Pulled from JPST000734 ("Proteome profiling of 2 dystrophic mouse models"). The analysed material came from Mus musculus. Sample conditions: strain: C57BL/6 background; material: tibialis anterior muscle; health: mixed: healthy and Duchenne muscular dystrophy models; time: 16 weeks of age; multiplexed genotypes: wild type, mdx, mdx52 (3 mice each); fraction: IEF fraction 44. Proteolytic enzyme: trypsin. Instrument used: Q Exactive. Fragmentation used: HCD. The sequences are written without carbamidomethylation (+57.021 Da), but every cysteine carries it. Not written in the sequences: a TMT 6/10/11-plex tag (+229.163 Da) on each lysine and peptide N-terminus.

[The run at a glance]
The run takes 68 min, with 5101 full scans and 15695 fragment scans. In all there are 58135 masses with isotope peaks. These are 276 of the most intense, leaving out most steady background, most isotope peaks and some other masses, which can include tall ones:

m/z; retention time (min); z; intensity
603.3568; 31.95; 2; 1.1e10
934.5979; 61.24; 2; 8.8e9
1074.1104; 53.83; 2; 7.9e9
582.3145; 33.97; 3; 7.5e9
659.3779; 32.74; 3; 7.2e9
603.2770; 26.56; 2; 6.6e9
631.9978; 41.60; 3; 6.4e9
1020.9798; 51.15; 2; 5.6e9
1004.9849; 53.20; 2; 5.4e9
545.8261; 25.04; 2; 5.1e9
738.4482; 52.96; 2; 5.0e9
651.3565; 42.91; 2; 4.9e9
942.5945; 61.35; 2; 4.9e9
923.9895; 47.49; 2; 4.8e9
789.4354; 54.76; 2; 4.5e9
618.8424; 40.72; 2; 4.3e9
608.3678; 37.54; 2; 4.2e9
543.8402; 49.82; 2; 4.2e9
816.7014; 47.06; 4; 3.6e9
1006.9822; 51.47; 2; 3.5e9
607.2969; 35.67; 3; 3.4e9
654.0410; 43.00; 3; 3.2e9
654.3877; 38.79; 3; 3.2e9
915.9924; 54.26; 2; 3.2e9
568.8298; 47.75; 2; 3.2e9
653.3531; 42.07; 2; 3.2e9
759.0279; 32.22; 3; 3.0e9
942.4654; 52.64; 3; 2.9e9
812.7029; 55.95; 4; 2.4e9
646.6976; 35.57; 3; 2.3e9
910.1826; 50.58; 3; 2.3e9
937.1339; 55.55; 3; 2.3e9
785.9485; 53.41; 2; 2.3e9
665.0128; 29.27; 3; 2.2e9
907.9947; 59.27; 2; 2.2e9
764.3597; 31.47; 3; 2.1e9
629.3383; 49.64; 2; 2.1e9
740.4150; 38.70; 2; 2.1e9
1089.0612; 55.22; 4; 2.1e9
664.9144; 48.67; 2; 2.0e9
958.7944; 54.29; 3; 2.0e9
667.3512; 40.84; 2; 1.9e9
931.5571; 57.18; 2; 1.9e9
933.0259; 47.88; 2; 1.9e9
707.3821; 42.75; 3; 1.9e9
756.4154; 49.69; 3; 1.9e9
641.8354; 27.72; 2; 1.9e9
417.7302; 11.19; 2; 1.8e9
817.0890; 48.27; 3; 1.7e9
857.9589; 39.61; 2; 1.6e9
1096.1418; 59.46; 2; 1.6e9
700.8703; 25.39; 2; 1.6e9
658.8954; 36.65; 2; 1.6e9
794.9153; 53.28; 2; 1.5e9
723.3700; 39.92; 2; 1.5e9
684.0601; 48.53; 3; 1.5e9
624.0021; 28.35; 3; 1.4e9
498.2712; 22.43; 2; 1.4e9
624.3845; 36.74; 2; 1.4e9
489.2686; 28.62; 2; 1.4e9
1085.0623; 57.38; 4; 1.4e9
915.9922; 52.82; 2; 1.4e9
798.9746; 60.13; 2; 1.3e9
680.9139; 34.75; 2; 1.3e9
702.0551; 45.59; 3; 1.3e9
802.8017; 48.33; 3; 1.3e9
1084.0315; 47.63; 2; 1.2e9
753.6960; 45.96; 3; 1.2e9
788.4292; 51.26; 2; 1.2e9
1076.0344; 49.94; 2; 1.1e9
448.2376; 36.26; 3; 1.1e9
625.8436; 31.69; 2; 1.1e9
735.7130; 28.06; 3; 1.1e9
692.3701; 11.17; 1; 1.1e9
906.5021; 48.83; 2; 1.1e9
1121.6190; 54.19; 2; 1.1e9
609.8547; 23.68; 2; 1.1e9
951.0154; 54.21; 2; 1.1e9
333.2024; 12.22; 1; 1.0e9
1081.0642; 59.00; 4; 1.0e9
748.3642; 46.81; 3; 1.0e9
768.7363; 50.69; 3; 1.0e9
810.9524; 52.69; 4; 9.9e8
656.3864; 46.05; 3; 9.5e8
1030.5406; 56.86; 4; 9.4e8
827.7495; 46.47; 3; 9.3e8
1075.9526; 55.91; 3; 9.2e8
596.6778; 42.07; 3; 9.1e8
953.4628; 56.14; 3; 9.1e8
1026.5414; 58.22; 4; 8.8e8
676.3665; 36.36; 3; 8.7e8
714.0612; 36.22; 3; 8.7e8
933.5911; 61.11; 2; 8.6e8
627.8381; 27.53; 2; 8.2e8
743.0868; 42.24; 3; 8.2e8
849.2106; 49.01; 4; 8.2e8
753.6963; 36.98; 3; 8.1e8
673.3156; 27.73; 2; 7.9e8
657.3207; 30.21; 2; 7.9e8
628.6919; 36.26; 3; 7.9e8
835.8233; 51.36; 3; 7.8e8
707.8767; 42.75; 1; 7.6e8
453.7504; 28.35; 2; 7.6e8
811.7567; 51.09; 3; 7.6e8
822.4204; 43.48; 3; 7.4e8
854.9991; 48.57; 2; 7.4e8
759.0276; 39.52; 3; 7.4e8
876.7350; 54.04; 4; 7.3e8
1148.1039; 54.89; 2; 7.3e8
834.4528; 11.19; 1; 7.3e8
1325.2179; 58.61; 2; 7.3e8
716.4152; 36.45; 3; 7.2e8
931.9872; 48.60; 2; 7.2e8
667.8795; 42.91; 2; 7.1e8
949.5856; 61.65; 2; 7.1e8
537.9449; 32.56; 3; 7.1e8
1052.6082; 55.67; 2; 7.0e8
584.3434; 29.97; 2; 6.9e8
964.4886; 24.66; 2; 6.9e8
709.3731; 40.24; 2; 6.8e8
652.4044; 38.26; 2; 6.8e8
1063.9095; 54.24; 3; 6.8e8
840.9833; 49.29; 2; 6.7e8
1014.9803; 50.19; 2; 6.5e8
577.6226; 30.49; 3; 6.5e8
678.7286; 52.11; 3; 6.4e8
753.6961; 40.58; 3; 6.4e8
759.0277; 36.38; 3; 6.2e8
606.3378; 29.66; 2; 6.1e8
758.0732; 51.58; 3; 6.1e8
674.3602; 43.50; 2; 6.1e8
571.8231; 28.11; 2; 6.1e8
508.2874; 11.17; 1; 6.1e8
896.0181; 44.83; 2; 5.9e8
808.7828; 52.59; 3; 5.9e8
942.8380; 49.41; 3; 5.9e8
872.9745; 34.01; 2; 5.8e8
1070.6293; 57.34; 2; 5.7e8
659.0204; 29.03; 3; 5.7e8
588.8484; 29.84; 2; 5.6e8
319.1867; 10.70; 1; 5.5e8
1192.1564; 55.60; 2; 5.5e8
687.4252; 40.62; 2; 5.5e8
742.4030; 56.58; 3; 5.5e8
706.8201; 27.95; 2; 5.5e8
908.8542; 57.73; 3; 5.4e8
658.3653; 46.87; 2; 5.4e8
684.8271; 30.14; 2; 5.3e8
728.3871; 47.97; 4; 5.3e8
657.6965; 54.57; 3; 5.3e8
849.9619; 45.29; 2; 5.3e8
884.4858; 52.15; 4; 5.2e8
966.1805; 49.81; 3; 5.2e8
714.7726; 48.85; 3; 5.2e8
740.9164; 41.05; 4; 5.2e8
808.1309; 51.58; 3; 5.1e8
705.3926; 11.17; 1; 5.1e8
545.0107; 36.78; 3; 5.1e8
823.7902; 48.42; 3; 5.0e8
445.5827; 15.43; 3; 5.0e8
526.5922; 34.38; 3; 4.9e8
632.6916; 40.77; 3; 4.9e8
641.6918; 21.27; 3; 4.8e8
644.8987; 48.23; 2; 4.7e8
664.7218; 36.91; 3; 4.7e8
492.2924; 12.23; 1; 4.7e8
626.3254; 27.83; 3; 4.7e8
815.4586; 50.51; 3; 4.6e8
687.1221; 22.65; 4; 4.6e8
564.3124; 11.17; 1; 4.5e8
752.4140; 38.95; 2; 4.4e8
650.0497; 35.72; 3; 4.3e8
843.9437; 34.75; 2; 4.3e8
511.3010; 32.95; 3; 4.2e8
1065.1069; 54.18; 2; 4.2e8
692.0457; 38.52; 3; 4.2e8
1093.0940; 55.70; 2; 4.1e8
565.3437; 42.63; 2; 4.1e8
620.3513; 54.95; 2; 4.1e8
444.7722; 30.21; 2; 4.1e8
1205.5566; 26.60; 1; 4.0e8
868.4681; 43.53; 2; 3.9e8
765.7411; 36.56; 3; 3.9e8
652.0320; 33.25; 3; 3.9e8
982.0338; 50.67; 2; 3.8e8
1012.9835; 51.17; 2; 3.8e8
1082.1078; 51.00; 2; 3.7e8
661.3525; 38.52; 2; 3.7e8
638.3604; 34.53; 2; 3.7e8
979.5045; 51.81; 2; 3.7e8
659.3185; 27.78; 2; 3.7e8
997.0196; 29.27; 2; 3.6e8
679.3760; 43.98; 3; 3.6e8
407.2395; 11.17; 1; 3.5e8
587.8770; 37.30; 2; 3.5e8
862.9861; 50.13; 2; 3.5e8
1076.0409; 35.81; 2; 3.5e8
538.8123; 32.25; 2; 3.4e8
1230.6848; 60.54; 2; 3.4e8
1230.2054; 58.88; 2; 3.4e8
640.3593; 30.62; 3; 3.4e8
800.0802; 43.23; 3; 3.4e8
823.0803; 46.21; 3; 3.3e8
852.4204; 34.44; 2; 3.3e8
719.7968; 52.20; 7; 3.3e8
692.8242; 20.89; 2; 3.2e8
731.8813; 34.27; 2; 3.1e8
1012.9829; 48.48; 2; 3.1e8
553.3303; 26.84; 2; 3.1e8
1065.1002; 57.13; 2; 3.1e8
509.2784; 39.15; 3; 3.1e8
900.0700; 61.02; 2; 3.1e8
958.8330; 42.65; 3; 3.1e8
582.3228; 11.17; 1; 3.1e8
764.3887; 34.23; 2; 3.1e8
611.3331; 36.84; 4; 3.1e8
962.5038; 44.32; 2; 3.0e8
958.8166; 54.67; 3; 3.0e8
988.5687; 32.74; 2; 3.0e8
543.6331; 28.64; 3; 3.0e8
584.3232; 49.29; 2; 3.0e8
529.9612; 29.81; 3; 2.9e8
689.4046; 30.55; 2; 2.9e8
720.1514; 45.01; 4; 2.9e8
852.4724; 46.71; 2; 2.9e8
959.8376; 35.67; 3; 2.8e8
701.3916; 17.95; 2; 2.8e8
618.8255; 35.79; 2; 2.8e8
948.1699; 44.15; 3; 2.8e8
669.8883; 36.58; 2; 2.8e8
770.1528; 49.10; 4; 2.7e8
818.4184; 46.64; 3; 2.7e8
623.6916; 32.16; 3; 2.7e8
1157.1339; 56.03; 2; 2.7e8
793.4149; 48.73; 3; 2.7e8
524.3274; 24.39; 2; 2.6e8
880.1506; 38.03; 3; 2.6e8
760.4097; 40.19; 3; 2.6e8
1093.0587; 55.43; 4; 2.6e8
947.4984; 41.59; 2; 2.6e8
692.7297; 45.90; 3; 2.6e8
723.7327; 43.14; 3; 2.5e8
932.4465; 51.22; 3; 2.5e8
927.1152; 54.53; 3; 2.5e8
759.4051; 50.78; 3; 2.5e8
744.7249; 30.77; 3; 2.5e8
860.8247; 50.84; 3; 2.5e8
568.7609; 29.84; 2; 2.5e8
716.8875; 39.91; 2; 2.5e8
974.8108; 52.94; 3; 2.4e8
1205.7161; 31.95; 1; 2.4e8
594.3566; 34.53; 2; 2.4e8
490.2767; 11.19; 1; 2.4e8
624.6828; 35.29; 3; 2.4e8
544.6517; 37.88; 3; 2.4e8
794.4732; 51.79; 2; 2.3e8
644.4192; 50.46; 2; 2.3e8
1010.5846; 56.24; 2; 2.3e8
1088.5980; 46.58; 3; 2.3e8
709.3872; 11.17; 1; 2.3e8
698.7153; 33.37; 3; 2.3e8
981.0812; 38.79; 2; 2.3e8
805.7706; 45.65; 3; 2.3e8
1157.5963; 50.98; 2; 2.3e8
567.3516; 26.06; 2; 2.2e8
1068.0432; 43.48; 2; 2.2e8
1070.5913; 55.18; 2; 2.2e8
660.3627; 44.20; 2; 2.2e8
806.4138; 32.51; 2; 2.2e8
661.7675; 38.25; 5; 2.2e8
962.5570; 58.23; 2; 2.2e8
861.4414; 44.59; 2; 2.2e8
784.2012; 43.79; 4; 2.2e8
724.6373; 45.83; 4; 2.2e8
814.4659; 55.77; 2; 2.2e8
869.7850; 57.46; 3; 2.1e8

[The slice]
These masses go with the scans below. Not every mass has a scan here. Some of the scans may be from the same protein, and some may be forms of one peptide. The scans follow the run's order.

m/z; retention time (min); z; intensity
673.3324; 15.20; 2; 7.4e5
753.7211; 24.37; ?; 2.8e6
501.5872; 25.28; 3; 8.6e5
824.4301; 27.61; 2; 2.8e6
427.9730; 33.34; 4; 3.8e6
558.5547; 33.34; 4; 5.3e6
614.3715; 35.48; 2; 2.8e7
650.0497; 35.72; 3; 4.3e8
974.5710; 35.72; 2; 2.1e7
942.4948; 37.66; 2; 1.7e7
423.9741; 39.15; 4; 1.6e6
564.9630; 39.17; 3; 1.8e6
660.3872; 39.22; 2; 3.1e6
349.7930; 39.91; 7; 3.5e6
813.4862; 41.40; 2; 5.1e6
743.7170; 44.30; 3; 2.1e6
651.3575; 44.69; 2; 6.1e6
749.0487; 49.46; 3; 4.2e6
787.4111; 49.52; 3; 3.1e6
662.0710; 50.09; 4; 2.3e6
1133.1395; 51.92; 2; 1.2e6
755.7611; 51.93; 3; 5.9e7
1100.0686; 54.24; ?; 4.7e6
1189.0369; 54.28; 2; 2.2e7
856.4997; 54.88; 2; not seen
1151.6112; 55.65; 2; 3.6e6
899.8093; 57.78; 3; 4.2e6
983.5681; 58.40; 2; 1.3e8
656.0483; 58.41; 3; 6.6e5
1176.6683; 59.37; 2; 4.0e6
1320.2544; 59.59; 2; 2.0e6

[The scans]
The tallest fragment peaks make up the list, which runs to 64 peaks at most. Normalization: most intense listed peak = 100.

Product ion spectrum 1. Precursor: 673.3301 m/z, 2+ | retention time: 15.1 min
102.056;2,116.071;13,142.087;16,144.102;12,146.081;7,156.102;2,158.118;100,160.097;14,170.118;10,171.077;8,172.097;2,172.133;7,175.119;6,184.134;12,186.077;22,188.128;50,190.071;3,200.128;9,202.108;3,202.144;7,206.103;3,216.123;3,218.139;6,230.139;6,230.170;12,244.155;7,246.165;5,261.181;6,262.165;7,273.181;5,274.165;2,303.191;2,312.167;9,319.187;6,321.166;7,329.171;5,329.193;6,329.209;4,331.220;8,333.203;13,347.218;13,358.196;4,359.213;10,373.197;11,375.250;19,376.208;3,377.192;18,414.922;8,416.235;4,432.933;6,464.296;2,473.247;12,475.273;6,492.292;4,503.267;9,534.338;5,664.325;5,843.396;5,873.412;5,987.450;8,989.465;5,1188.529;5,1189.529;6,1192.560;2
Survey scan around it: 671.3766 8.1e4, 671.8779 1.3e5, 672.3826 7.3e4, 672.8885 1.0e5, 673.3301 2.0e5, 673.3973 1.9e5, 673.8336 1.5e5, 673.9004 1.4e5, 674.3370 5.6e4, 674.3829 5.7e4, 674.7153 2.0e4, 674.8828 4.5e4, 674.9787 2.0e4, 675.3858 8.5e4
Peptide candidates: {"EGSP(ox)GAEGSPGR": "about even, 55%"}
Labelled peaks: y5 = 473.247, intact tag = 230.170, b1 = 359.213, b3 = 503.267, y3-NH3 = 312.167, y11 = 987.450, a1 = 331.220, y1 = 175.119, y3 = 329.193, a3 = 475.273, prec-H2O++ = 664.325, y9 = 843.396, b7 = 873.412, b2 = 416.235, Imm-E = 102.056

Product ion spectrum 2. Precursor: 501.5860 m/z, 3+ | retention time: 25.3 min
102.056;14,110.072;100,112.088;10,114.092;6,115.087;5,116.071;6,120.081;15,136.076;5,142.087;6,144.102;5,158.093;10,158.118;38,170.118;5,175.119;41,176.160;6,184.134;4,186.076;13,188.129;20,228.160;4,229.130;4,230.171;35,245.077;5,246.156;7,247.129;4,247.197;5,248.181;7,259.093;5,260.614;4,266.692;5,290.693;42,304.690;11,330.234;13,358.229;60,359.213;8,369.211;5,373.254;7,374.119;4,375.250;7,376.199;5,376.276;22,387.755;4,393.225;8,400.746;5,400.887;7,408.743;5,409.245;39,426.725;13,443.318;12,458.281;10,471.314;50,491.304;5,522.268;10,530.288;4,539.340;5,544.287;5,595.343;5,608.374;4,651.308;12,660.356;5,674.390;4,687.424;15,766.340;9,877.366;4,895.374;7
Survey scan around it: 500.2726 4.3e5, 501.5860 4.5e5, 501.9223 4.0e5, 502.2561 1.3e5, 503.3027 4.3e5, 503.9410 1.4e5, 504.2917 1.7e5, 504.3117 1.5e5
Peptide candidates: {"QLHEDEEFAR": "almost certain, 99%"}
Labelled peaks: Imm-H = 110.072, b1 = 358.229, b2 = 471.314, y1 = 175.119, intact tag = 230.171, Imm-F = 120.081, Imm-E = 102.056, b5++ = 426.725, a1 = 330.234, y5 = 651.308, a2 = 443.318, b3++ = 304.690, y1-NH3 = 158.093, y4 = 522.268, Imm-R-NH3 = 112.088, y6 = 766.340, y3 = 393.225, y2 = 246.156, y7 = 895.374, b4++ = 369.211, internal ED = 245.077, internal EE = 259.093, y3-NH3 = 376.199, internal EDE = 374.119, y2-NH3 = 229.130, b3 = 608.374, y7-H2O = 877.366

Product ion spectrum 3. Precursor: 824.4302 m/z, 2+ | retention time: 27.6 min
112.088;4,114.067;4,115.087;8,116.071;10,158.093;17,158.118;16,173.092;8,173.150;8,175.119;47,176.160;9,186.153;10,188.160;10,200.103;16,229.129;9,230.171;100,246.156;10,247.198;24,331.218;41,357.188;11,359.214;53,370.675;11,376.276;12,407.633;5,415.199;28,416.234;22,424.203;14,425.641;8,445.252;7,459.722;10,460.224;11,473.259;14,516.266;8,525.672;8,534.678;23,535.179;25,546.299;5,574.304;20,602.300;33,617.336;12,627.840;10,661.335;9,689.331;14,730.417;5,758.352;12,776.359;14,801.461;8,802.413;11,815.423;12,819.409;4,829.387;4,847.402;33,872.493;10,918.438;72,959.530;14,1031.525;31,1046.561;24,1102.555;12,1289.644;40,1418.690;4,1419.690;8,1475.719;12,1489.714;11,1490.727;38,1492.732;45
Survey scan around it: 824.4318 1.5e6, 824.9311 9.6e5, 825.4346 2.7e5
Peptide candidates: {"EGGESSAALATAQAR": "almost certain, 99%"}
Labelled peaks: intact tag = 230.171, b8 = 918.438, b1 = 359.214, y1 = 175.119, a1 = 331.218, y14 = 1289.644, b4 = 602.300, b7 = 847.402, b9 = 1031.525, y11 = 1046.561, b2 = 416.234, a4 = 574.304, y1-NH3 = 158.093, internal AQ = 200.103, y10 = 959.530, b6 = 776.359, b3 = 473.259, b5 = 689.331, y6 = 617.336, b6-H2O = 758.352, prec-H2O++ = 815.423, b10 = 1102.555, y3-NH3 = 357.188, y2 = 246.156, y9 = 872.493, a5 = 661.335, y2-NH3 = 229.129, internal AT = 173.092, y8 = 801.461, y4 = 445.252, y7 = 730.417, y5 = 546.299, a7 = 819.409, b7-H2O = 829.387, Imm-R-NH3 = 112.088

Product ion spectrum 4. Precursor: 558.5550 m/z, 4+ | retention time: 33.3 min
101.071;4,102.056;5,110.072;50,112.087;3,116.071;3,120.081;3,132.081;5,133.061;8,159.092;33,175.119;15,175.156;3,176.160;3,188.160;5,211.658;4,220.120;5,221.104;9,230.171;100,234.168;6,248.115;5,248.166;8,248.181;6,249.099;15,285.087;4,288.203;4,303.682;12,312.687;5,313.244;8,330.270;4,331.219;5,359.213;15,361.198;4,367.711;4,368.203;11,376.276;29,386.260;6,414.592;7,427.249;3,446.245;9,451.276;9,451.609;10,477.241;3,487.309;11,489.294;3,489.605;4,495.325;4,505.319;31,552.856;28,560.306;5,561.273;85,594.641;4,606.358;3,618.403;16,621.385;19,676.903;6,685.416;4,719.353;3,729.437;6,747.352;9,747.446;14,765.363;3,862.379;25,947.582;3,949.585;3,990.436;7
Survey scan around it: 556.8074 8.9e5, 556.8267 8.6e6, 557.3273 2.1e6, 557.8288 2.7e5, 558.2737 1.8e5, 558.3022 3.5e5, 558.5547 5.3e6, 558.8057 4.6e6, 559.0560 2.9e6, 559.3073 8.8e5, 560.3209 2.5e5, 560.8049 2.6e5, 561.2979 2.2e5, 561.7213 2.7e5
Peptide candidates: {"ESDWN(deam)QHKELEK": "almost certain, 98%"}
Labelled peaks: intact tag = 230.171, b3 = 561.273, Imm-H = 110.072, Imm-W = 159.092, y2 = 505.319, y1 = 376.276, y5++ = 552.856, b5 = 862.379, y6++ = 621.385, y3 = 618.403, b1 = 359.213, y4 = 747.446, y2-H2O = 487.309, b4 = 747.352, b2 = 446.245, b6 = 990.436, y6+++ = 414.592, y7-NH3++ = 676.903, y4-H2O = 729.437, a1 = 331.219, Imm-E = 102.056, Imm-Q = 101.071, y7++ = 685.416, internal HK = 495.325, a4 = 719.353

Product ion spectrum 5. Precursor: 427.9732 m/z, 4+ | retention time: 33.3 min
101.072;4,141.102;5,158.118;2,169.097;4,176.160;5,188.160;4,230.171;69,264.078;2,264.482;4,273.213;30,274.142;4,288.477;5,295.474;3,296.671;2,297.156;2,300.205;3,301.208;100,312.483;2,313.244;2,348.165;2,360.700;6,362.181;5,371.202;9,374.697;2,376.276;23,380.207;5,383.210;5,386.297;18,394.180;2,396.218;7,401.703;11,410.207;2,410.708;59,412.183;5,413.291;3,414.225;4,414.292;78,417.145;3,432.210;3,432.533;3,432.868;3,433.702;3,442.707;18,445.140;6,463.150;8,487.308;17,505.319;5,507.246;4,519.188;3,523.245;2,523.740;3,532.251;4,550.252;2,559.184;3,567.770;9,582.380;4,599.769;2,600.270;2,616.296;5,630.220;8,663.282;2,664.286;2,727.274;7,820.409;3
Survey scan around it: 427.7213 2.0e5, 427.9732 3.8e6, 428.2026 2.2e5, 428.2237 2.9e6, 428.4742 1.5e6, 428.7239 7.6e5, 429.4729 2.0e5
Peptide candidates: {"ALPAQDPPM(ox)EK with a calcium ion in place of two protons (+37.947 Da) (unlocalised)": "highly likely, 85%"}
Labelled peaks: b1 = 301.208, b2 = 414.292, intact tag = 230.171, y5-CH4SO++ = 410.708, a1 = 273.213, y1 = 376.276, y5++ = 442.707, a2 = 386.297, y8-CH4SO++ = 567.770, internal PAQD = 412.183, y4-CH4SO++ = 362.181, internal PA-CO = 141.102, Imm-Q = 101.072, internal PA = 169.097, b4 = 582.380, y5-H2O++ = 433.702, y5-CH4SO = 820.409, y8++ iso1 = 600.270, y4++ = 394.180, y8++ = 599.769, internal PAQ = 297.156

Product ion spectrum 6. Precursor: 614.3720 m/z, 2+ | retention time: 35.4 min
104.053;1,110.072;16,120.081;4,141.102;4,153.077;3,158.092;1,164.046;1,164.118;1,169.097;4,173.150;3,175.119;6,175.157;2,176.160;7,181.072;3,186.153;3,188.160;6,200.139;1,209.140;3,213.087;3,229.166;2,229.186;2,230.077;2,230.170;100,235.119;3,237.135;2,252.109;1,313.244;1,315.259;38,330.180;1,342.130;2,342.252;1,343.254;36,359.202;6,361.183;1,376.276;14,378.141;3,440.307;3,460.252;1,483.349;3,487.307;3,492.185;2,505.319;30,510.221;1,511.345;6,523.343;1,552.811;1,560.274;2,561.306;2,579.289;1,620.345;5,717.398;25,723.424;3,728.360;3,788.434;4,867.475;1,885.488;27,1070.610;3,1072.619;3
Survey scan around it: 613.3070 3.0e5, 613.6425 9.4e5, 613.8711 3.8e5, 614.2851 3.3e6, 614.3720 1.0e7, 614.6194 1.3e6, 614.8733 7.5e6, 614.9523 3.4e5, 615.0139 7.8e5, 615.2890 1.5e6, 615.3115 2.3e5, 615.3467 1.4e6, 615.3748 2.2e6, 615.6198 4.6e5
Peptide candidates: {"LPAPDEK": "almost certain, 99%"}
Labelled peaks: intact tag = 230.170, a1 = 315.259, b1 = 343.254, y2 = 505.319, y6 = 885.488, y4 = 717.398, y1 = 376.276, y4++ = 359.202, b3 = 511.345, y3 = 620.345, internal PA = 169.097, y5 = 788.434, internal PA-CO = 141.102, y2-H2O = 487.307, b5 = 723.424, a3 = 483.349, internal PD = 213.087, b2 = 440.307, internal PDE = 342.130, internal PAPDE = 510.221, y6-H2O = 867.475

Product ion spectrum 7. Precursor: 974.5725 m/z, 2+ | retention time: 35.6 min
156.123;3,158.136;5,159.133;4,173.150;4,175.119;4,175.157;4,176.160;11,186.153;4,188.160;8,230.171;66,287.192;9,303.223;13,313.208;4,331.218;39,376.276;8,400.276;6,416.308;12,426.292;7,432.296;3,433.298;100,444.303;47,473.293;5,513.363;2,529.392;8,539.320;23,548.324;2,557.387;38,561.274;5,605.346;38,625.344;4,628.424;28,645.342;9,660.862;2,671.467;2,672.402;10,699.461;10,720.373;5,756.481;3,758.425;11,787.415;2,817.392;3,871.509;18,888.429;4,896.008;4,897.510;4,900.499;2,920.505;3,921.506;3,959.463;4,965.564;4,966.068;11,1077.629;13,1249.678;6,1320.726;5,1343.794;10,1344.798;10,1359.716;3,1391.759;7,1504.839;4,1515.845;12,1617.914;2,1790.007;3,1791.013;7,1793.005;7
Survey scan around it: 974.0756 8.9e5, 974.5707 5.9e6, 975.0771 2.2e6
Peptide candidates: {"TLLAAGDKDGDGK": "almost certain, 99%"}
Labelled peaks: y2 = 433.298, intact tag = 230.171, b2 = 444.303, b1 = 331.218, y4 = 605.346, b3 = 557.387, b4 = 628.424, y6++ = 539.320, b7 = 871.509, y6 = 1077.629, a1 = 303.223, a2 = 416.308, b11 = 1515.845, b11++ = 758.425, b5 = 699.461, b9++ = 672.402, b9 iso1 = 1344.798, b9 = 1343.794, internal GDKD = 645.342, a3 = 529.392, y1 = 376.276, y10 = 1391.759, b2-H2O = 426.292, y8 = 1249.678, internal DK = 473.293, y5 = 720.373, y9 = 1320.726, prec-H2O++ = 965.564, y8++ = 625.344, y11 = 1504.839, b6 = 756.481, y12 = 1617.914, a5 = 671.467, y9++ = 660.862, y3 = 548.324

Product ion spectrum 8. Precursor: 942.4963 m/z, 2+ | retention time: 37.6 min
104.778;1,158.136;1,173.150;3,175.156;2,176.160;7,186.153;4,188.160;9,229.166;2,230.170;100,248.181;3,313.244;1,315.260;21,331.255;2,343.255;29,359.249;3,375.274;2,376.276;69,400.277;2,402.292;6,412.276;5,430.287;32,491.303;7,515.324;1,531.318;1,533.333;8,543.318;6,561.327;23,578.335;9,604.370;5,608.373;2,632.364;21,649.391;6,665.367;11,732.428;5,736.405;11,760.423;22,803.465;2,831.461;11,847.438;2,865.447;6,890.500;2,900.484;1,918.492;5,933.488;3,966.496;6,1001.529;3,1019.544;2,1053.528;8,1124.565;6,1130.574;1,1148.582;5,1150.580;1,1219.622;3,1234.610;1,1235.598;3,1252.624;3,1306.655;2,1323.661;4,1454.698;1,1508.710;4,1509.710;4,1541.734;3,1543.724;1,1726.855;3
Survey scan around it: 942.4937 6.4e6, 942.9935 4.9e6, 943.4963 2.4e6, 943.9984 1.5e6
Peptide candidates: {"LSMAQASTEASSDK": "almost certain, 99%"}
Labelled peaks: intact tag = 230.170, y1 = 376.276, b2 = 430.287, b1 = 343.255, b3 = 561.327, b5 = 760.423, a1 = 315.260, b4 = 632.364, y4 = 665.367, b6 = 831.461, y5 = 736.405, y3 = 578.335, a3 = 533.333, y8 = 1053.528, y2 = 491.303, a2 = 402.292, y9 = 1124.565, b3-H2O = 543.318, y7 = 966.496, y6 = 865.447, a5 = 732.428, b7 = 918.492, a4 = 604.370, b9 = 1148.582, b2-H2O = 412.276, b13 iso1 = 1509.710, y11 = 1323.661, b13 = 1508.710, prec-H2O++ = 933.488, b10 = 1219.622, y13 = 1541.734, y10 = 1252.624, y1-NH3 = 359.249, b8-H2O = 1001.529, y10-NH3 = 1235.598, a6 = 803.465, b11 = 1306.655, b8 = 1019.544, y6-H2O = 847.438, a7 = 890.500, b9-H2O = 1130.574, y12 = 1454.698, b7-H2O = 900.484, y10-H2O = 1234.610

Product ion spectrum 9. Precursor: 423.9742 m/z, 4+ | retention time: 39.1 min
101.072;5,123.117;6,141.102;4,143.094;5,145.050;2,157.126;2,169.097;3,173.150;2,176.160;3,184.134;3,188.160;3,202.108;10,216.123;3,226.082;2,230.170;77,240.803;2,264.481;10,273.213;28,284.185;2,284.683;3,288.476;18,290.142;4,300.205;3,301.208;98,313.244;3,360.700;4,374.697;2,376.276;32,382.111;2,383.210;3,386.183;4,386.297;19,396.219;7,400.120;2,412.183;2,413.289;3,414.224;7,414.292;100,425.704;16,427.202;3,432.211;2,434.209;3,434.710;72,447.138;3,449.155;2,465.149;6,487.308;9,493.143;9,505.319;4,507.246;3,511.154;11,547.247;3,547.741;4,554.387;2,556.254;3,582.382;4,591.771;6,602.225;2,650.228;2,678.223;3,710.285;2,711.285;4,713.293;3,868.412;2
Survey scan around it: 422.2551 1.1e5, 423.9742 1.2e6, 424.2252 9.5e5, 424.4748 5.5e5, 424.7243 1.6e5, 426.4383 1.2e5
Against scan 5, the neutral mass is about 16.00 Da lighter. The peaks in common include scan 5's b1, b2, b4 and y1. Moved by the same mass, divided by the ion's charge: that scan's y4++ to 386.183, y5++ to 434.710, y8++ to 591.771.
Peptide candidates: {"ALPAQDPPMEK and a calcium ion in place of two protons (+37.947 Da), position not fixed by the fragments": "highly likely, 90%"}
Labelled peaks: b2 = 414.292, b1 = 301.208, intact tag = 230.170, y5++ = 434.710, y1 = 376.276, a1 = 273.213, a2 = 386.297, y5-H2O++ = 425.704, internal PPME(ca) = 493.143, y8++ = 591.771, Imm-Q = 101.072, b4 = 582.382, y7-NH3++ = 547.741, internal PA-CO = 141.102, y4++ = 386.183, internal PA = 169.097, y7++ = 556.254, y7-H2O++ = 547.247, internal PAQD = 412.183, y5 = 868.412, a4 = 554.387

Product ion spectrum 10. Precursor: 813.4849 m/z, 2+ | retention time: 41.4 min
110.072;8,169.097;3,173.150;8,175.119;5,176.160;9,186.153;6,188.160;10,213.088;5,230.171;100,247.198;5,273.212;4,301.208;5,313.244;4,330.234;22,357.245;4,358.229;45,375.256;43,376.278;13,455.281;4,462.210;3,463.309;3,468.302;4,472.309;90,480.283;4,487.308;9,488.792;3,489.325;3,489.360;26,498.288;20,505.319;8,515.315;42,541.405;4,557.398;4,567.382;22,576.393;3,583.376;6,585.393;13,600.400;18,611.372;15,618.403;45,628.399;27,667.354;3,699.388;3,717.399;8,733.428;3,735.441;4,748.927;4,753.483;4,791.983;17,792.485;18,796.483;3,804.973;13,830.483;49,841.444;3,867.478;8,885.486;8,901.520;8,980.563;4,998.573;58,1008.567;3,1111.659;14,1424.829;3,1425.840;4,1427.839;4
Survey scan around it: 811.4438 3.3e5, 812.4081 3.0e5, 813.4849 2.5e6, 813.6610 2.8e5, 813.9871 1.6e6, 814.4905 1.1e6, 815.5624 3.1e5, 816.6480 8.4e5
Peptide candidates: {"QR(cit)LPAPDEKI": "highly likely, 90%"}
Labelled peaks: intact tag = 230.171, y7 = 998.573, y5 = 830.483, y3 = 618.403, b1 = 358.229, b2 = 515.315, b3 = 628.399, y2 = 489.360, a1 = 330.234, b2-NH3 = 498.288, a3 = 600.400, b3-NH3 = 611.372, y8 = 1111.659, prec-NH3++ = 804.973, internal EK = 487.308, y6 = 901.520, internal PAPDEK = 867.478, internal PD = 213.088, y7-H2O = 980.563, internal PDEK = 699.388, b7 = 1008.567, y4 = 733.428, internal PA = 169.097, b5 = 796.483

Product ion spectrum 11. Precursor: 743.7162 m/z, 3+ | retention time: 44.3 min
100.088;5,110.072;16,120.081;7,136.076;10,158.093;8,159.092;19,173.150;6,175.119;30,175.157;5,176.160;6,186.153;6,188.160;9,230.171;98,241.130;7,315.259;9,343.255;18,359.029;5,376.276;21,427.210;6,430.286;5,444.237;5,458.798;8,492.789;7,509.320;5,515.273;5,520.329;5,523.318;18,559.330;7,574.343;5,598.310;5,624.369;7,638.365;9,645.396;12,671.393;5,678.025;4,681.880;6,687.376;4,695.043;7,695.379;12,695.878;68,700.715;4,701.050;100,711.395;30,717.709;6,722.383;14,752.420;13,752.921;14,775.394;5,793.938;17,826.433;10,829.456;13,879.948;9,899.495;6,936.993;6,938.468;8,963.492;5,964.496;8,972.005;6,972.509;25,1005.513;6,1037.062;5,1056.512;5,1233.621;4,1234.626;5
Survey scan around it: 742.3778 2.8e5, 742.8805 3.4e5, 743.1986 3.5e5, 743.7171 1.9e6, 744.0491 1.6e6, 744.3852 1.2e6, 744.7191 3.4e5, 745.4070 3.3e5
Peptide candidates: {"LSEKETEDLM(ox)AWM(ox)R": "almost certain, 98%"}
Labelled peaks: intact tag = 230.171, b8++ = 695.878, y1 = 175.119, Imm-W = 159.092, b5++ = 523.318, b1 = 343.255, b9++ iso1 = 752.921, prec-CH4SO+++ = 722.383, b9++ = 752.420, b7++ = 638.365, a1 = 315.259, y1-NH3 = 158.093, b4++ = 458.798, b3 = 559.330, b2 = 430.286, y6-CH4SO = 775.394, y3-CH4SO = 444.237, y4-CH4SO = 515.273, internal SEK = 574.343

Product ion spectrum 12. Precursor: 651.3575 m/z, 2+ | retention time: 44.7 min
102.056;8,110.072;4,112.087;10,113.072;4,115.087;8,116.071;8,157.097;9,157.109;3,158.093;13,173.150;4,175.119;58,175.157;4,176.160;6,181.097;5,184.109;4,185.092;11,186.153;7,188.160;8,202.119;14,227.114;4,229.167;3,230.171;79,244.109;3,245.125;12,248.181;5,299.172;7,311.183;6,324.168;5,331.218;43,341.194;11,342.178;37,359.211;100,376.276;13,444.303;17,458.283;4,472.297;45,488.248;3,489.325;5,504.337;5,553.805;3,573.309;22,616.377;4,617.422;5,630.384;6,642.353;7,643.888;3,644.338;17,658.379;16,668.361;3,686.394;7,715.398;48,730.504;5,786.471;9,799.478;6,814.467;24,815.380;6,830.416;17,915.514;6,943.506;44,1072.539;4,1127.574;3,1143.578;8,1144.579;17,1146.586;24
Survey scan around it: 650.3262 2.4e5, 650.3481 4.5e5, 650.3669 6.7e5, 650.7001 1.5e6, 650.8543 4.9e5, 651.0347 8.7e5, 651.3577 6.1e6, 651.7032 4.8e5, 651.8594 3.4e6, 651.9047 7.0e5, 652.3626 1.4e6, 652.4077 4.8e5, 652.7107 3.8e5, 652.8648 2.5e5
Peptide candidates: {"EIWGVEPSR": "almost certain, 99%"}
Labelled peaks: b1 = 359.211, intact tag = 230.171, y1 = 175.119, b4 = 715.398, b2 = 472.297, b6 = 943.506, a1 = 331.218, y3-NH3 = 342.178, b5 = 814.467, y6 = 644.338, a2 = 444.303, y7 = 830.416, b3 = 658.379, y1-NH3 = 158.093, y2-NH3 = 245.125, internal PS = 185.092, y3-H2O = 341.194, Imm-R-NH3 = 112.087, a5 = 786.471, internal GV = 157.097, Imm-E = 102.056, prec-H2O++ = 642.353, a3 = 630.384, a6 = 915.514, internal WG = 244.109, y1-H2O = 157.109, y4 = 488.248

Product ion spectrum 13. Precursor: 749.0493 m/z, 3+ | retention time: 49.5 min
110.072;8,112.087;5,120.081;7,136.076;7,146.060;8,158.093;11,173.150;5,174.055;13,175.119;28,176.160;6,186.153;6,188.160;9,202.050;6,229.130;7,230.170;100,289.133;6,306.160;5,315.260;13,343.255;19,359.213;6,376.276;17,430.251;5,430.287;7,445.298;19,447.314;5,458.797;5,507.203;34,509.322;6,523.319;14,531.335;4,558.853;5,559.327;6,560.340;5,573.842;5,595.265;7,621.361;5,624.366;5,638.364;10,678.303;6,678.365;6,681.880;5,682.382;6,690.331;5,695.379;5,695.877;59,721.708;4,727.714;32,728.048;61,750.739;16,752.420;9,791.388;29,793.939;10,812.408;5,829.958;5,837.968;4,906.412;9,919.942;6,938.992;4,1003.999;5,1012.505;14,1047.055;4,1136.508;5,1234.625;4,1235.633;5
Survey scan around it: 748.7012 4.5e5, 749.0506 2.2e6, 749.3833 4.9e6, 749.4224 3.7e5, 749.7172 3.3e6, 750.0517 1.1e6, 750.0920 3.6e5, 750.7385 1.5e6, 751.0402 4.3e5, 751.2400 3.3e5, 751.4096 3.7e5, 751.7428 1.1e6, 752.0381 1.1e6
Compared with scan 11, the neutral mass is about 16.00 Da heavier. The peaks in common include that scan's b2, b3, b4++, b5++, b7++, b8++, b9++ and y1.
Peptide candidates: {"LSEKETEDLM(ox)AW(diox)MR": "highly likely, 90%"}
Labelled peaks: intact tag = 230.170, prec-CH4SO+++ iso1 = 728.048, b8++ = 695.877, y3-NH3 = 507.203, prec-CH4SO+++ = 727.714, y6-CH4SO = 791.388, y1 = 175.119, b1 = 343.255, b5++ = 523.319, a1 = 315.260, y1-NH3 = 158.093, b7++ = 638.364, b9++ = 752.420, y7-CH4SO = 906.412, y4 = 595.265, b2 = 430.287, b3 = 559.327, y5-CH4SO = 678.303, y2-NH3 = 289.133, b6++ = 573.842, b4++ = 458.797, Imm-R-NH3 = 112.087, y2 = 306.160, y9-CH4SO = 1136.508, a3 = 531.335

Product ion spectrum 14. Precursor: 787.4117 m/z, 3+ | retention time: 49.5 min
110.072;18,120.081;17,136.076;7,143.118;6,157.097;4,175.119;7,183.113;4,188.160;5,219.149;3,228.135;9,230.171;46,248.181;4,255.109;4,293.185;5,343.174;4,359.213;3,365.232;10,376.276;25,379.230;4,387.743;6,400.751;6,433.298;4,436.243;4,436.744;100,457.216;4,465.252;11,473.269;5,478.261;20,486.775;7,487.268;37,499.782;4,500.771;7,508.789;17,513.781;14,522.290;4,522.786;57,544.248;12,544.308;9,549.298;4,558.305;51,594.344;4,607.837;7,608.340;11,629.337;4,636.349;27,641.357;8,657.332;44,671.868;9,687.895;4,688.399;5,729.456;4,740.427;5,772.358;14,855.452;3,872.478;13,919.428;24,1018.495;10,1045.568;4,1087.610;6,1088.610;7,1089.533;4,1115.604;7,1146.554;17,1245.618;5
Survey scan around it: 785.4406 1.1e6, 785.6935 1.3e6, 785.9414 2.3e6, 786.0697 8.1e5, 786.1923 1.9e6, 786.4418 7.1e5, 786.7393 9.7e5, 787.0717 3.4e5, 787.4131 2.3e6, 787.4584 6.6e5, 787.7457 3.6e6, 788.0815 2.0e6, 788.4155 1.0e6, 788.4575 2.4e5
Peptide candidates: {"RGTGGVDTAAVGAVFDISNAD(-h2o)R": "highly likely, 90%"}
Labelled peaks: b7++ = 436.744, b9++ = 522.786, b10++ = 558.305, intact tag = 230.171, y6 = 657.332, b8++ = 487.268, b12++ = 636.349, y8 = 919.428, b8-H2O++ = 478.261, y11 = 1146.554, Imm-F = 120.081, y7 = 772.358, b9-H2O++ = 513.781, b7 = 872.478, y5 = 544.248, b11++ iso1 = 608.340, y9 = 1018.495, internal AVG = 228.135, b13++ = 671.868, b5-NH3 = 641.357, b10 = 1115.604, y1 = 175.119, b11++ = 607.837, a10 iso1 = 1088.610, a10 = 1087.610, y12 = 1245.618, b6-NH3 = 740.427, y3 = 343.174, y4 = 457.216, y10 = 1089.533, internal GV = 157.097, b10-H2O++ = 549.298, b6++ = 379.230, y2-NH3 = 255.109, b7-NH3 = 855.452

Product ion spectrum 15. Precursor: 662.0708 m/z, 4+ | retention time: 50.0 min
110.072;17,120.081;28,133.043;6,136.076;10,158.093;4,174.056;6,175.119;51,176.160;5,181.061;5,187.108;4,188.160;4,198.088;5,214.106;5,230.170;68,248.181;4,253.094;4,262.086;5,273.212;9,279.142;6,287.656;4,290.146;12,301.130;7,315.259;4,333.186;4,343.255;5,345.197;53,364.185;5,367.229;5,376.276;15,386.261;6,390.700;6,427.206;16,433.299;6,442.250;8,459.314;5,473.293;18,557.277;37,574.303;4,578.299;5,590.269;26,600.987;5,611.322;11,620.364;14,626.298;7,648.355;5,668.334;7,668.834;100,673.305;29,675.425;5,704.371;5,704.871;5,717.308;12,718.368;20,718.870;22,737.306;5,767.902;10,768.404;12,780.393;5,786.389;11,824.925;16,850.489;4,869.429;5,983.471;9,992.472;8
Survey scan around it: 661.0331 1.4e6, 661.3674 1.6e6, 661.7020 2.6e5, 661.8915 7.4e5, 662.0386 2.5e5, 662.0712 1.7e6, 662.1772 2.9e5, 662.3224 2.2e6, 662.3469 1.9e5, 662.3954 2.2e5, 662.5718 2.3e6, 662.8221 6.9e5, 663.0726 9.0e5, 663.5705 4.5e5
Peptide candidates: {"DPDCFKDVVNM(ox)LM(ox)YHDR": "almost certain, 99%"}
Labelled peaks: b7++ = 668.834, intact tag = 230.170, b1 = 345.197, y1 = 175.119, b3 = 557.277, y5-CH4SO = 673.305, Imm-F = 120.081, y4 = 590.269, b8++ iso1 = 718.870, b8++ = 718.368, internal KD = 473.293, Imm-H = 110.072, y3 = 427.206, b10++ = 824.925, internal FKD = 620.364, b9++ iso1 = 768.404, y2 = 290.146, b4 = 717.308, y6-CH4SO = 786.389, b6++ = 611.322, Imm-Y = 136.076, b9++ = 767.902, b2 = 442.250, internal PDCFKD = 992.472, internal YH = 301.130, Imm-C(cam) = 133.043, internal DCFK = 780.393, y5 = 737.306, y3++ = 214.106, internal NM(ox) = 262.086, internal HD = 253.094, y1-NH3 = 158.093

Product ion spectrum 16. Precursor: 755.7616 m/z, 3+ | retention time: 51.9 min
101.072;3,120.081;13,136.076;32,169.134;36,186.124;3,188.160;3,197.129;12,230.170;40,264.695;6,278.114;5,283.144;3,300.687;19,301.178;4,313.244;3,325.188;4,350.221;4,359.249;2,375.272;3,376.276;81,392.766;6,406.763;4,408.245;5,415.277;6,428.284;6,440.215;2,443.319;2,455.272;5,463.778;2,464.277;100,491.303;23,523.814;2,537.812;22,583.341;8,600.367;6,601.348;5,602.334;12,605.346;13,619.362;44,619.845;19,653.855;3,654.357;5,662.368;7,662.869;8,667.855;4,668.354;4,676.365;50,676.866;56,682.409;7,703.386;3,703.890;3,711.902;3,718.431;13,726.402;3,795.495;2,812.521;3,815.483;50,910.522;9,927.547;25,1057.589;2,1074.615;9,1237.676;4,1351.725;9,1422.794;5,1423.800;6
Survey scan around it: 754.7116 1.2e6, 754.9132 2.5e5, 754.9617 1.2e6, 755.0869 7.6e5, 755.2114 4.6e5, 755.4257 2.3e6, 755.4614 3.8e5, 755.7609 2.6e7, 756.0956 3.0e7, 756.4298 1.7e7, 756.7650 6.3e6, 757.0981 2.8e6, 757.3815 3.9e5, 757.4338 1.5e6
Peptide candidates: {"VRDVLDFYNVPVQDK": "almost certain, 99%"}
Labelled peaks: b6++ = 464.277, y1 = 376.276, b9++ iso1 = 676.866, b9++ = 676.365, y5 = 815.483, y3 = 619.362, intact tag = 230.170, internal VP-CO = 169.134, Imm-Y = 136.076, b6 = 927.547, y2 = 491.303, b7++ = 537.812, b3++ = 300.687, y4 = 718.431, Imm-F = 120.081, y3-NH3 = 602.334, internal VP = 197.129, b9 = 1351.725, b7 = 1074.615, b6-NH3 = 910.522, b3-NH3 = 583.341, b4-NH3 = 682.409, b3 = 600.367, y3-H2O = 601.348, b6-H2O++ = 455.272, internal YN = 278.114, y5++ = 408.245, b9-NH3++ iso1 = 668.354, b4++ = 350.221, internal PVQ = 325.188, b9-NH3++ = 667.855, b5++ = 406.763, b8 = 1237.676, y3-H2O++ = 301.178, b5 = 812.521, Imm-Q = 101.072, y1-NH3 = 359.249, b7-NH3 = 1057.589, internal PVQD = 440.215, b5-NH3 = 795.495

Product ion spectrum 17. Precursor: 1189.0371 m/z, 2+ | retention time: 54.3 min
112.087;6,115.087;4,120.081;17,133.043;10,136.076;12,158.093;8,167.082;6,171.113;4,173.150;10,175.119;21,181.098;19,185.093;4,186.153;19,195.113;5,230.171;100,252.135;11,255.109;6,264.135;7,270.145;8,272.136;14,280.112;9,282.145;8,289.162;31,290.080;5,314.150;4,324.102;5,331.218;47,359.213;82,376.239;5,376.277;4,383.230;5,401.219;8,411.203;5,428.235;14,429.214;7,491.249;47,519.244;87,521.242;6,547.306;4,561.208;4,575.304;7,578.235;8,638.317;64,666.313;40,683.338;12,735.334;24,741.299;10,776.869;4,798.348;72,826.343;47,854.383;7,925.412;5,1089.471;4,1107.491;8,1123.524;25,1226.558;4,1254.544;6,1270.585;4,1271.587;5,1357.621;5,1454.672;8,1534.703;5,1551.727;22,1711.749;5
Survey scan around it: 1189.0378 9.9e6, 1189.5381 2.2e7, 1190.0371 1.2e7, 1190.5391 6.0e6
Peptide candidates: {"ECFCPPSFPTALYCENR": "almost certain, 99%"}
Labelled peaks: intact tag = 230.171, b2 = 519.244, b1 = 359.213, a4 = 798.348, a3 = 638.317, b4 = 826.343, a1 = 331.218, a2 = 491.249, b3 = 666.313, y2 = 289.162, y9 = 1123.524, y13 = 1551.727, y1 = 175.119, Imm-F = 120.081, y2-NH3 = 272.136, Imm-Y = 136.076, internal PTA-H2O = 252.135, y5 = 741.299, Imm-C(cam) = 133.043, y1-NH3 = 158.093, internal PTA = 270.145, internal PPS = 282.145, y12 = 1454.672, y4 = 578.235, internal PPSF = 429.214, y6 = 854.383, internal PPS-H2O = 264.135, internal PS-H2O = 167.082, b8 = 1254.544, Imm-R-NH3 = 112.087, y7 = 925.412, internal YC = 324.102, internal PP = 195.113, internal PTAL = 383.230, y14 = 1711.749, y13-NH3 = 1534.703, y11 = 1357.621, internal CE = 290.080, y10 iso1 = 1271.587, b7-H2O = 1089.471, internal PS = 185.093, a8 = 1226.558, y4-NH3 = 561.208, y10 = 1270.585

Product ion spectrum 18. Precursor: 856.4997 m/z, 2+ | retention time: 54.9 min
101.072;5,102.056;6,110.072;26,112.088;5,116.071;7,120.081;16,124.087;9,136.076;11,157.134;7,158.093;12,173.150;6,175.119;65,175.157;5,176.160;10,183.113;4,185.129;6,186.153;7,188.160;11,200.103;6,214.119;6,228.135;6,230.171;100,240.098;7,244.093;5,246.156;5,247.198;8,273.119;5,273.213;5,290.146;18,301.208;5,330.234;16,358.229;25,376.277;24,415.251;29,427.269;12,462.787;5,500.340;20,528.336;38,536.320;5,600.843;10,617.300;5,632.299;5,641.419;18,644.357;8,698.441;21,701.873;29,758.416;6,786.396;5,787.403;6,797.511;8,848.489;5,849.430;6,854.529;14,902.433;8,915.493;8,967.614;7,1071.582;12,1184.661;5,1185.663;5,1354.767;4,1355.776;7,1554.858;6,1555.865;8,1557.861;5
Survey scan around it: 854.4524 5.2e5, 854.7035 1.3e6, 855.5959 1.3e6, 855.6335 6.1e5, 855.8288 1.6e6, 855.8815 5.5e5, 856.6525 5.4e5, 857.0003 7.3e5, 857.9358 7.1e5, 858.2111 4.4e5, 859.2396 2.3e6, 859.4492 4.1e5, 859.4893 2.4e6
Peptide candidates: {"QGLIGVGLINVEDR": "almost certain, 99%"}
Labelled peaks: intact tag = 230.171, y1 = 175.119, b3 = 528.336, b2 = 415.251, b1 = 358.229, b5 = 698.441, a3 = 500.340, b4 = 641.419, y2 = 290.146, a1 = 330.234, b7 = 854.529, y10 = 1071.582, y1-NH3 = 158.093, y8 = 915.493, b6 = 797.511, b8 = 967.614, y13 iso1 = 1355.776, Imm-E = 102.056, internal IN = 228.135, internal NV = 214.119, y11 iso1 = 1185.663, y2-NH3 = 273.119, Imm-Q = 101.072, Imm-R-NH3 = 112.088, y11 = 1184.661, y5 = 632.299, y13 = 1354.767

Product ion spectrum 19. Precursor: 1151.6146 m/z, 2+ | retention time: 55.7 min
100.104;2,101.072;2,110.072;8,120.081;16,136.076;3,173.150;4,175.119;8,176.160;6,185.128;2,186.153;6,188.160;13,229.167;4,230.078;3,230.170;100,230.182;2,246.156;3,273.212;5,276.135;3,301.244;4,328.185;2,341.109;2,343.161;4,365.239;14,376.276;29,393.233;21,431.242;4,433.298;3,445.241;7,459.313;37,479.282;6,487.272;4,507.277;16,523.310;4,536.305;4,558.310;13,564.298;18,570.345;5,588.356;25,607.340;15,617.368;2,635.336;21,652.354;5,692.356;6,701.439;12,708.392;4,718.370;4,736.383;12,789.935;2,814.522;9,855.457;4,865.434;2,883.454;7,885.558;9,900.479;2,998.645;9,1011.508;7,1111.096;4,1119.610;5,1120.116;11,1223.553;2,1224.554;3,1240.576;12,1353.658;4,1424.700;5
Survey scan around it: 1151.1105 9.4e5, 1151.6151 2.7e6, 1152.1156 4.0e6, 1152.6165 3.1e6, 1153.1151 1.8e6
Peptide candidates: {"YNGATFQNDIALIEM(ox)K": "almost certain, 99%"}
Labelled peaks: intact tag = 230.170, y2-CH4SO = 459.313, y1 = 376.276, y3-CH4SO = 588.356, b4 = 635.336, b1 = 393.233, b3 = 564.298, b2 = 507.277, Imm-F = 120.081, a4 = 607.340, a1 = 365.239, b5 = 736.383, b9 = 1240.576, y4-CH4SO = 701.439, prec-CH4SO++ iso1 = 1120.116, y7-CH4SO = 998.645, y6-CH4SO = 885.558, y5-CH4SO = 814.522, b7 = 1011.508, b6 = 883.454, a2 = 479.282, b11 = 1424.700, y3 = 652.354, prec-CH4SO++ = 1119.610, b5-H2O = 718.370, y2 = 523.310, a3 = 536.305, b10 = 1353.658, a6 = 855.457, internal NDI = 343.161, a5 = 708.392, Imm-Y = 136.076, b9-NH3 = 1223.553, b6-H2O = 865.434, Imm-Q = 101.072

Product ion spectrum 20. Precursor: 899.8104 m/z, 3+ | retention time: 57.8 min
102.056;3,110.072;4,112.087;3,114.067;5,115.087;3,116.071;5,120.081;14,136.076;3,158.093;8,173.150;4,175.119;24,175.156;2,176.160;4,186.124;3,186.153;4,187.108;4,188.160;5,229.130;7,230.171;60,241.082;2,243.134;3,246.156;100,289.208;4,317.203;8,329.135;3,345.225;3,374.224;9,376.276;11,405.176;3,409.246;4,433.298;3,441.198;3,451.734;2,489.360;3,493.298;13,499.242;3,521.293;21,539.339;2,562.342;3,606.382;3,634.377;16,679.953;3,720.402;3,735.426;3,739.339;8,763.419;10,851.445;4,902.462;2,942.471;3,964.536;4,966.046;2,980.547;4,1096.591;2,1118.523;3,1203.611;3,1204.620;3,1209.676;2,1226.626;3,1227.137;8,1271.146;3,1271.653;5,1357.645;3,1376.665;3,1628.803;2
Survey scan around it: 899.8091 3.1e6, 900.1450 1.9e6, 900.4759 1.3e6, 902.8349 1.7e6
Peptide candidates: {"SGFIEED(-h2o)ELGSILKGFSSDAR": "more likely than not, 70%", "SGFIEEDE(-h2o)LGSILKGFSSDAR": "less likely, 5%", "SGFIEE(-h2o)DELGSILKGFSSDAR": "less likely, 5%"}
Labelled peaks for the leading candidate: y2 = 246.156, intact tag = 230.171, y1 = 175.119, b3 = 521.293, b4 = 634.377, Imm-F = 120.081, a3 = 493.298, b5 = 763.419, b2 = 374.224, b1 = 317.203, y7 = 739.339, y1-NH3 = 158.093, y2-NH3 = 229.130, a1 = 289.208, Imm-R-NH3 = 112.087, a5 = 735.426, internal IE = 243.134, b8 = 1118.523, a4 = 606.382, Imm-E = 102.056, b11-H2O = 1357.645, y8 = 1096.591, y9 = 1209.676

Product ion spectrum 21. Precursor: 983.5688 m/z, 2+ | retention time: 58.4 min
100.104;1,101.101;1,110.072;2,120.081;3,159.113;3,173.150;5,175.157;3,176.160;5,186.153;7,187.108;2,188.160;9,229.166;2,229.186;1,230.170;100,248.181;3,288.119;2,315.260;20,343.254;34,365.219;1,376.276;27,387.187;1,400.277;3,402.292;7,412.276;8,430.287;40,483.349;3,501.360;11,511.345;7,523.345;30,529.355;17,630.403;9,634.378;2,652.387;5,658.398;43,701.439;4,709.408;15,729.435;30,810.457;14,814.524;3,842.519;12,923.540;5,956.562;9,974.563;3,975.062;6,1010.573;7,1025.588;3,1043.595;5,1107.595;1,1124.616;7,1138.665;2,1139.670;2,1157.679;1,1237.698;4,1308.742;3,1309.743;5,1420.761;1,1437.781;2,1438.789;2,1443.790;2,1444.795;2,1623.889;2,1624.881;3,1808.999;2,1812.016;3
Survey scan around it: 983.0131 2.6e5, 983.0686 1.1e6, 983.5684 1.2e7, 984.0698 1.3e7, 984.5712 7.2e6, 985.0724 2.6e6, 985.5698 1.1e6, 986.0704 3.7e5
Peptide candidates: {"LSVEALNSLTGEFK": "almost certain, 99%"}
Labelled peaks: intact tag = 230.170, b4 = 658.398, b2 = 430.287, b1 = 343.254, b5 = 729.435, y2 = 523.345, y1 = 376.276, a1 = 315.260, b3 = 529.355, y4 = 709.408, y5 = 810.457, b6 = 842.519, a3 = 501.360, a4 = 630.403, b7 = 956.562, b2-H2O = 412.276, y7 = 1010.573, a2 = 402.292, b3-H2O = 511.345, y8 = 1124.616, prec-NH3++ = 975.062, y6 = 923.540, b8 = 1043.595, y3 = 652.387, y10 iso1 = 1309.743, y9 = 1237.698, a5 = 701.439, Imm-F = 120.081, y10 = 1308.742, prec-H2O++ = 974.563, b8-H2O = 1025.588, a6 = 814.524, y13 iso1 = 1624.881, internal SV-CO = 159.113, y11 iso1 = 1438.789, internal SV = 187.108, y11 = 1437.781, b12 iso1 = 1444.795, b12 = 1443.790, b9-H2O iso1 = 1139.670, y3-H2O = 634.378, y13 = 1623.889, b9-H2O = 1138.665, internal TGE = 288.119, y8-NH3 = 1107.595, internal SVEA = 387.187, y11-NH3 = 1420.761

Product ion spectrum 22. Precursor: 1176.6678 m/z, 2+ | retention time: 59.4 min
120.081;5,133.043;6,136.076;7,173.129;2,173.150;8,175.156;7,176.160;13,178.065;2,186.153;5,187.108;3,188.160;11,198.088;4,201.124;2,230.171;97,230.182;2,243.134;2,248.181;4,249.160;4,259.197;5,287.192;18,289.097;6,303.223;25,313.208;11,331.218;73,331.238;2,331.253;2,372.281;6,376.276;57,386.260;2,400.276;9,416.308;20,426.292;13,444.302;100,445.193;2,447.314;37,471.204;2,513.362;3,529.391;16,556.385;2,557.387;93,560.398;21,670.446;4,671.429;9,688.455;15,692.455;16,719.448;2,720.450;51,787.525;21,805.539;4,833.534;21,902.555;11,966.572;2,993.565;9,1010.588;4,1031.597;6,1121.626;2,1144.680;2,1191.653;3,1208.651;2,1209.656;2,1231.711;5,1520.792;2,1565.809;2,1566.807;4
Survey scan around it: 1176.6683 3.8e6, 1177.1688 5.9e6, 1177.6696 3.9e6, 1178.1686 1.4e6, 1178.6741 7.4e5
Peptide candidates: {"TLLYLCQSLEDVQLAK": "almost certain, 99%"}
Labelled peaks: b2 = 444.302, intact tag = 230.171, b3 = 557.387, b1 = 331.218, y1 = 376.276, b4 = 720.450, y2 = 447.314, a1 = 303.223, y3 = 560.398, y5 = 787.525, b5 = 833.534, a2 = 416.308, a3 = 529.391, a4 = 692.455, y4 = 688.455, b2-H2O = 426.292, y6 = 902.555, b6 = 993.565, y4-NH3 = 671.429, Imm-Y = 136.076, y7 = 1031.597, Imm-C(cam) = 133.043, internal CQ = 289.097, y9 = 1231.711, y4-H2O = 670.446, a5 = 805.539, b7 = 1121.626, internal LE = 243.134, b8 iso1 = 1209.656, b8 = 1208.651, y8 = 1144.680, internal SL-CO = 173.129, internal SL = 201.124, b11 = 1565.809, internal SLED = 445.193

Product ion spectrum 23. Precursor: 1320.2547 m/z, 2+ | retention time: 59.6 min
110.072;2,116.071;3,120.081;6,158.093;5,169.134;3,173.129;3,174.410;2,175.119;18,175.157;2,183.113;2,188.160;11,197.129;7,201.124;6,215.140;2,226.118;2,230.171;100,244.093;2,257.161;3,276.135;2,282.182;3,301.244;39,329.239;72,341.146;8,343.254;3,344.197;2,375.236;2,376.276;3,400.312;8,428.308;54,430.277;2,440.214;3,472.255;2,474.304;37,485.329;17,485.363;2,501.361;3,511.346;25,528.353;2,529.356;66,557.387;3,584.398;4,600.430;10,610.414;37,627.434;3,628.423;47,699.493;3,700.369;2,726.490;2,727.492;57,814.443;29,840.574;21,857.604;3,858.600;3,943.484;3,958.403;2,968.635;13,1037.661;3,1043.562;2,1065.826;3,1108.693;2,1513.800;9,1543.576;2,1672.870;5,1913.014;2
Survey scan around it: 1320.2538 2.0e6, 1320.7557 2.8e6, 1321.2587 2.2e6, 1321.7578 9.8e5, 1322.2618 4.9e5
Peptide candidates: {"VVTVVLQSAPVFQVEPQDVTVR": "almost certain, 99%"}
Labelled peaks: intact tag = 230.171, b1 = 329.239, b3 = 529.356, b5 = 727.492, b2 = 428.308, b4 = 628.423, a1 = 301.244, y4 = 474.304, b4-H2O = 610.414, y7 = 814.443, b3-H2O = 511.346, b6 = 840.574, y1 = 175.119, b7 = 968.635, a4 = 600.430, y13 = 1513.800, internal PQD = 341.146, a2 = 400.312, internal PV = 197.129, Imm-F = 120.081, internal VT = 201.124, y1-NH3 = 158.093, b8-H2O = 1037.661, a5 = 699.493, y8 = 943.484, internal VT-CO = 173.129, internal PV-CO = 169.134, a3 = 501.361, internal PQDV = 440.214, y2-NH3 = 257.161, internal VT-H2O = 183.113, internal PVF = 344.197, internal FQ = 276.135, y3 = 375.236, internal PQ = 226.118, internal PVFQ = 472.255, internal QD = 244.093, y6-NH3 = 700.369, y17 = 1913.014, b9-H2O = 1108.693

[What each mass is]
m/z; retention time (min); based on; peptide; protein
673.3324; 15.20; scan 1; EGSP(ox)GAEGSPGR (uncertain); Col1a1, if the peptide is right
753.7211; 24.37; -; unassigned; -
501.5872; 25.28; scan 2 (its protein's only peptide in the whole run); QLHEDEEFAR; Rfc1 (rests on one peptide)
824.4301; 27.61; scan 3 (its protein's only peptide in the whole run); EGGESSAALATAQAR; Ttc32 (rests on one peptide)
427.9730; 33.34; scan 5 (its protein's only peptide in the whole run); ALPAQDPPM(ox)EK and a calcium ion in place of two protons (+37.947 Da), position not fixed by the fragments; Hspb7 (rests on one peptide)
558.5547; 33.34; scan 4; ESDWN(deam)QHKELEK; Bin1
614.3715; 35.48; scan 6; LPAPDEK; Pygm (or a close relative)
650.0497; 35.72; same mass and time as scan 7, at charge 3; TLLAAGDKDGDGK; Pvalb
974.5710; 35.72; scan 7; TLLAAGDKDGDGK; Pvalb
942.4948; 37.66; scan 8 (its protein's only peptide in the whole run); LSMAQASTEASSDK; Padi2 (rests on one peptide)
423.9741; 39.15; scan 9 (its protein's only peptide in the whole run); ALPAQDPPMEK, carrying a calcium ion in place of two protons (+37.947 Da) at an undetermined site; Hspb7 (rests on one peptide)
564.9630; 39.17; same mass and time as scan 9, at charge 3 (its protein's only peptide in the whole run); ALPAQDPPMEK, carrying a calcium ion in place of two protons (+37.947 Da) at an undetermined site; Hspb7 (rests on one peptide)
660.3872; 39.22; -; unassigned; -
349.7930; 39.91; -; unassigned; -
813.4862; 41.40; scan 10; QR(cit)LPAPDEKI; Pygm
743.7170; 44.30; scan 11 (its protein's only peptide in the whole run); LSEKETEDLM(ox)AWM(ox)R; Trap1 (rests on one peptide)
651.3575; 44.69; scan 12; EIWGVEPSR; Pygm
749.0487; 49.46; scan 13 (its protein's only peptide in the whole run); LSEKETEDLM(ox)AW(diox)MR; Trap1 (rests on one peptide)
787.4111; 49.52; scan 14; RGTGGVDTAAVGAVFDISNAD(-h2o)R; Ckm
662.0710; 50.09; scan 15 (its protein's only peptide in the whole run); DPDCFKDVVNM(ox)LM(ox)YHDR; Pygb (rests on one peptide)
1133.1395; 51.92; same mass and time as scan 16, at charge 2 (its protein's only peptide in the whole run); VRDVLDFYNVPVQDK; Mrpl50 (rests on one peptide)
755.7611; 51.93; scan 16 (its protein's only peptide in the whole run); VRDVLDFYNVPVQDK; Mrpl50 (rests on one peptide)
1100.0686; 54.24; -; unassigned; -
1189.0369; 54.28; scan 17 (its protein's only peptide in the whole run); ECFCPPSFPTALYCENR; Kera (rests on one peptide)
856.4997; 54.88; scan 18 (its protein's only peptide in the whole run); QGLIGVGLINVEDR; Sbno1 (rests on one peptide)
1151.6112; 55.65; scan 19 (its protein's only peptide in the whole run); YNGATFQNDIALIEM(ox)K; Cfi (rests on one peptide)
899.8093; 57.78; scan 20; SGFIEED(-h2o)ELGSILKGFSSDAR (site uncertain); Pvalb
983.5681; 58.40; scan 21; LSVEALNSLTGEFK; Ckm
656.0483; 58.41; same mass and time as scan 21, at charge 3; LSVEALNSLTGEFK; Ckm
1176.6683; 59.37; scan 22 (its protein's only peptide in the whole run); TLLYLCQSLEDVQLAK; Ptcd2 (rests on one peptide)
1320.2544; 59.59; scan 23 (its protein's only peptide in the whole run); VVTVVLQSAPVFQVEPQDVTVR; Hmcn2 (rests on one peptide)

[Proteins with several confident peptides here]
- Scans 6, 10 and 12: 3 peptides of Glycogen phosphorylase, muscle form (Pygm, Q9WUB3). These scans cover residues 824-842 of its 842 residues. 1 of the peptides could also come from a close relative.
- Scans 7 and 20: 2 peptides of Parvalbumin alpha (Pvalb, P32848). These scans cover residues 56-76 and 85-97 of its 110 residues.
- Scans 14 and 21: 2 peptides of Creatine kinase M-type (Ckm, P07310). These scans cover residues 157-170 and 320-341 of its 381 residues.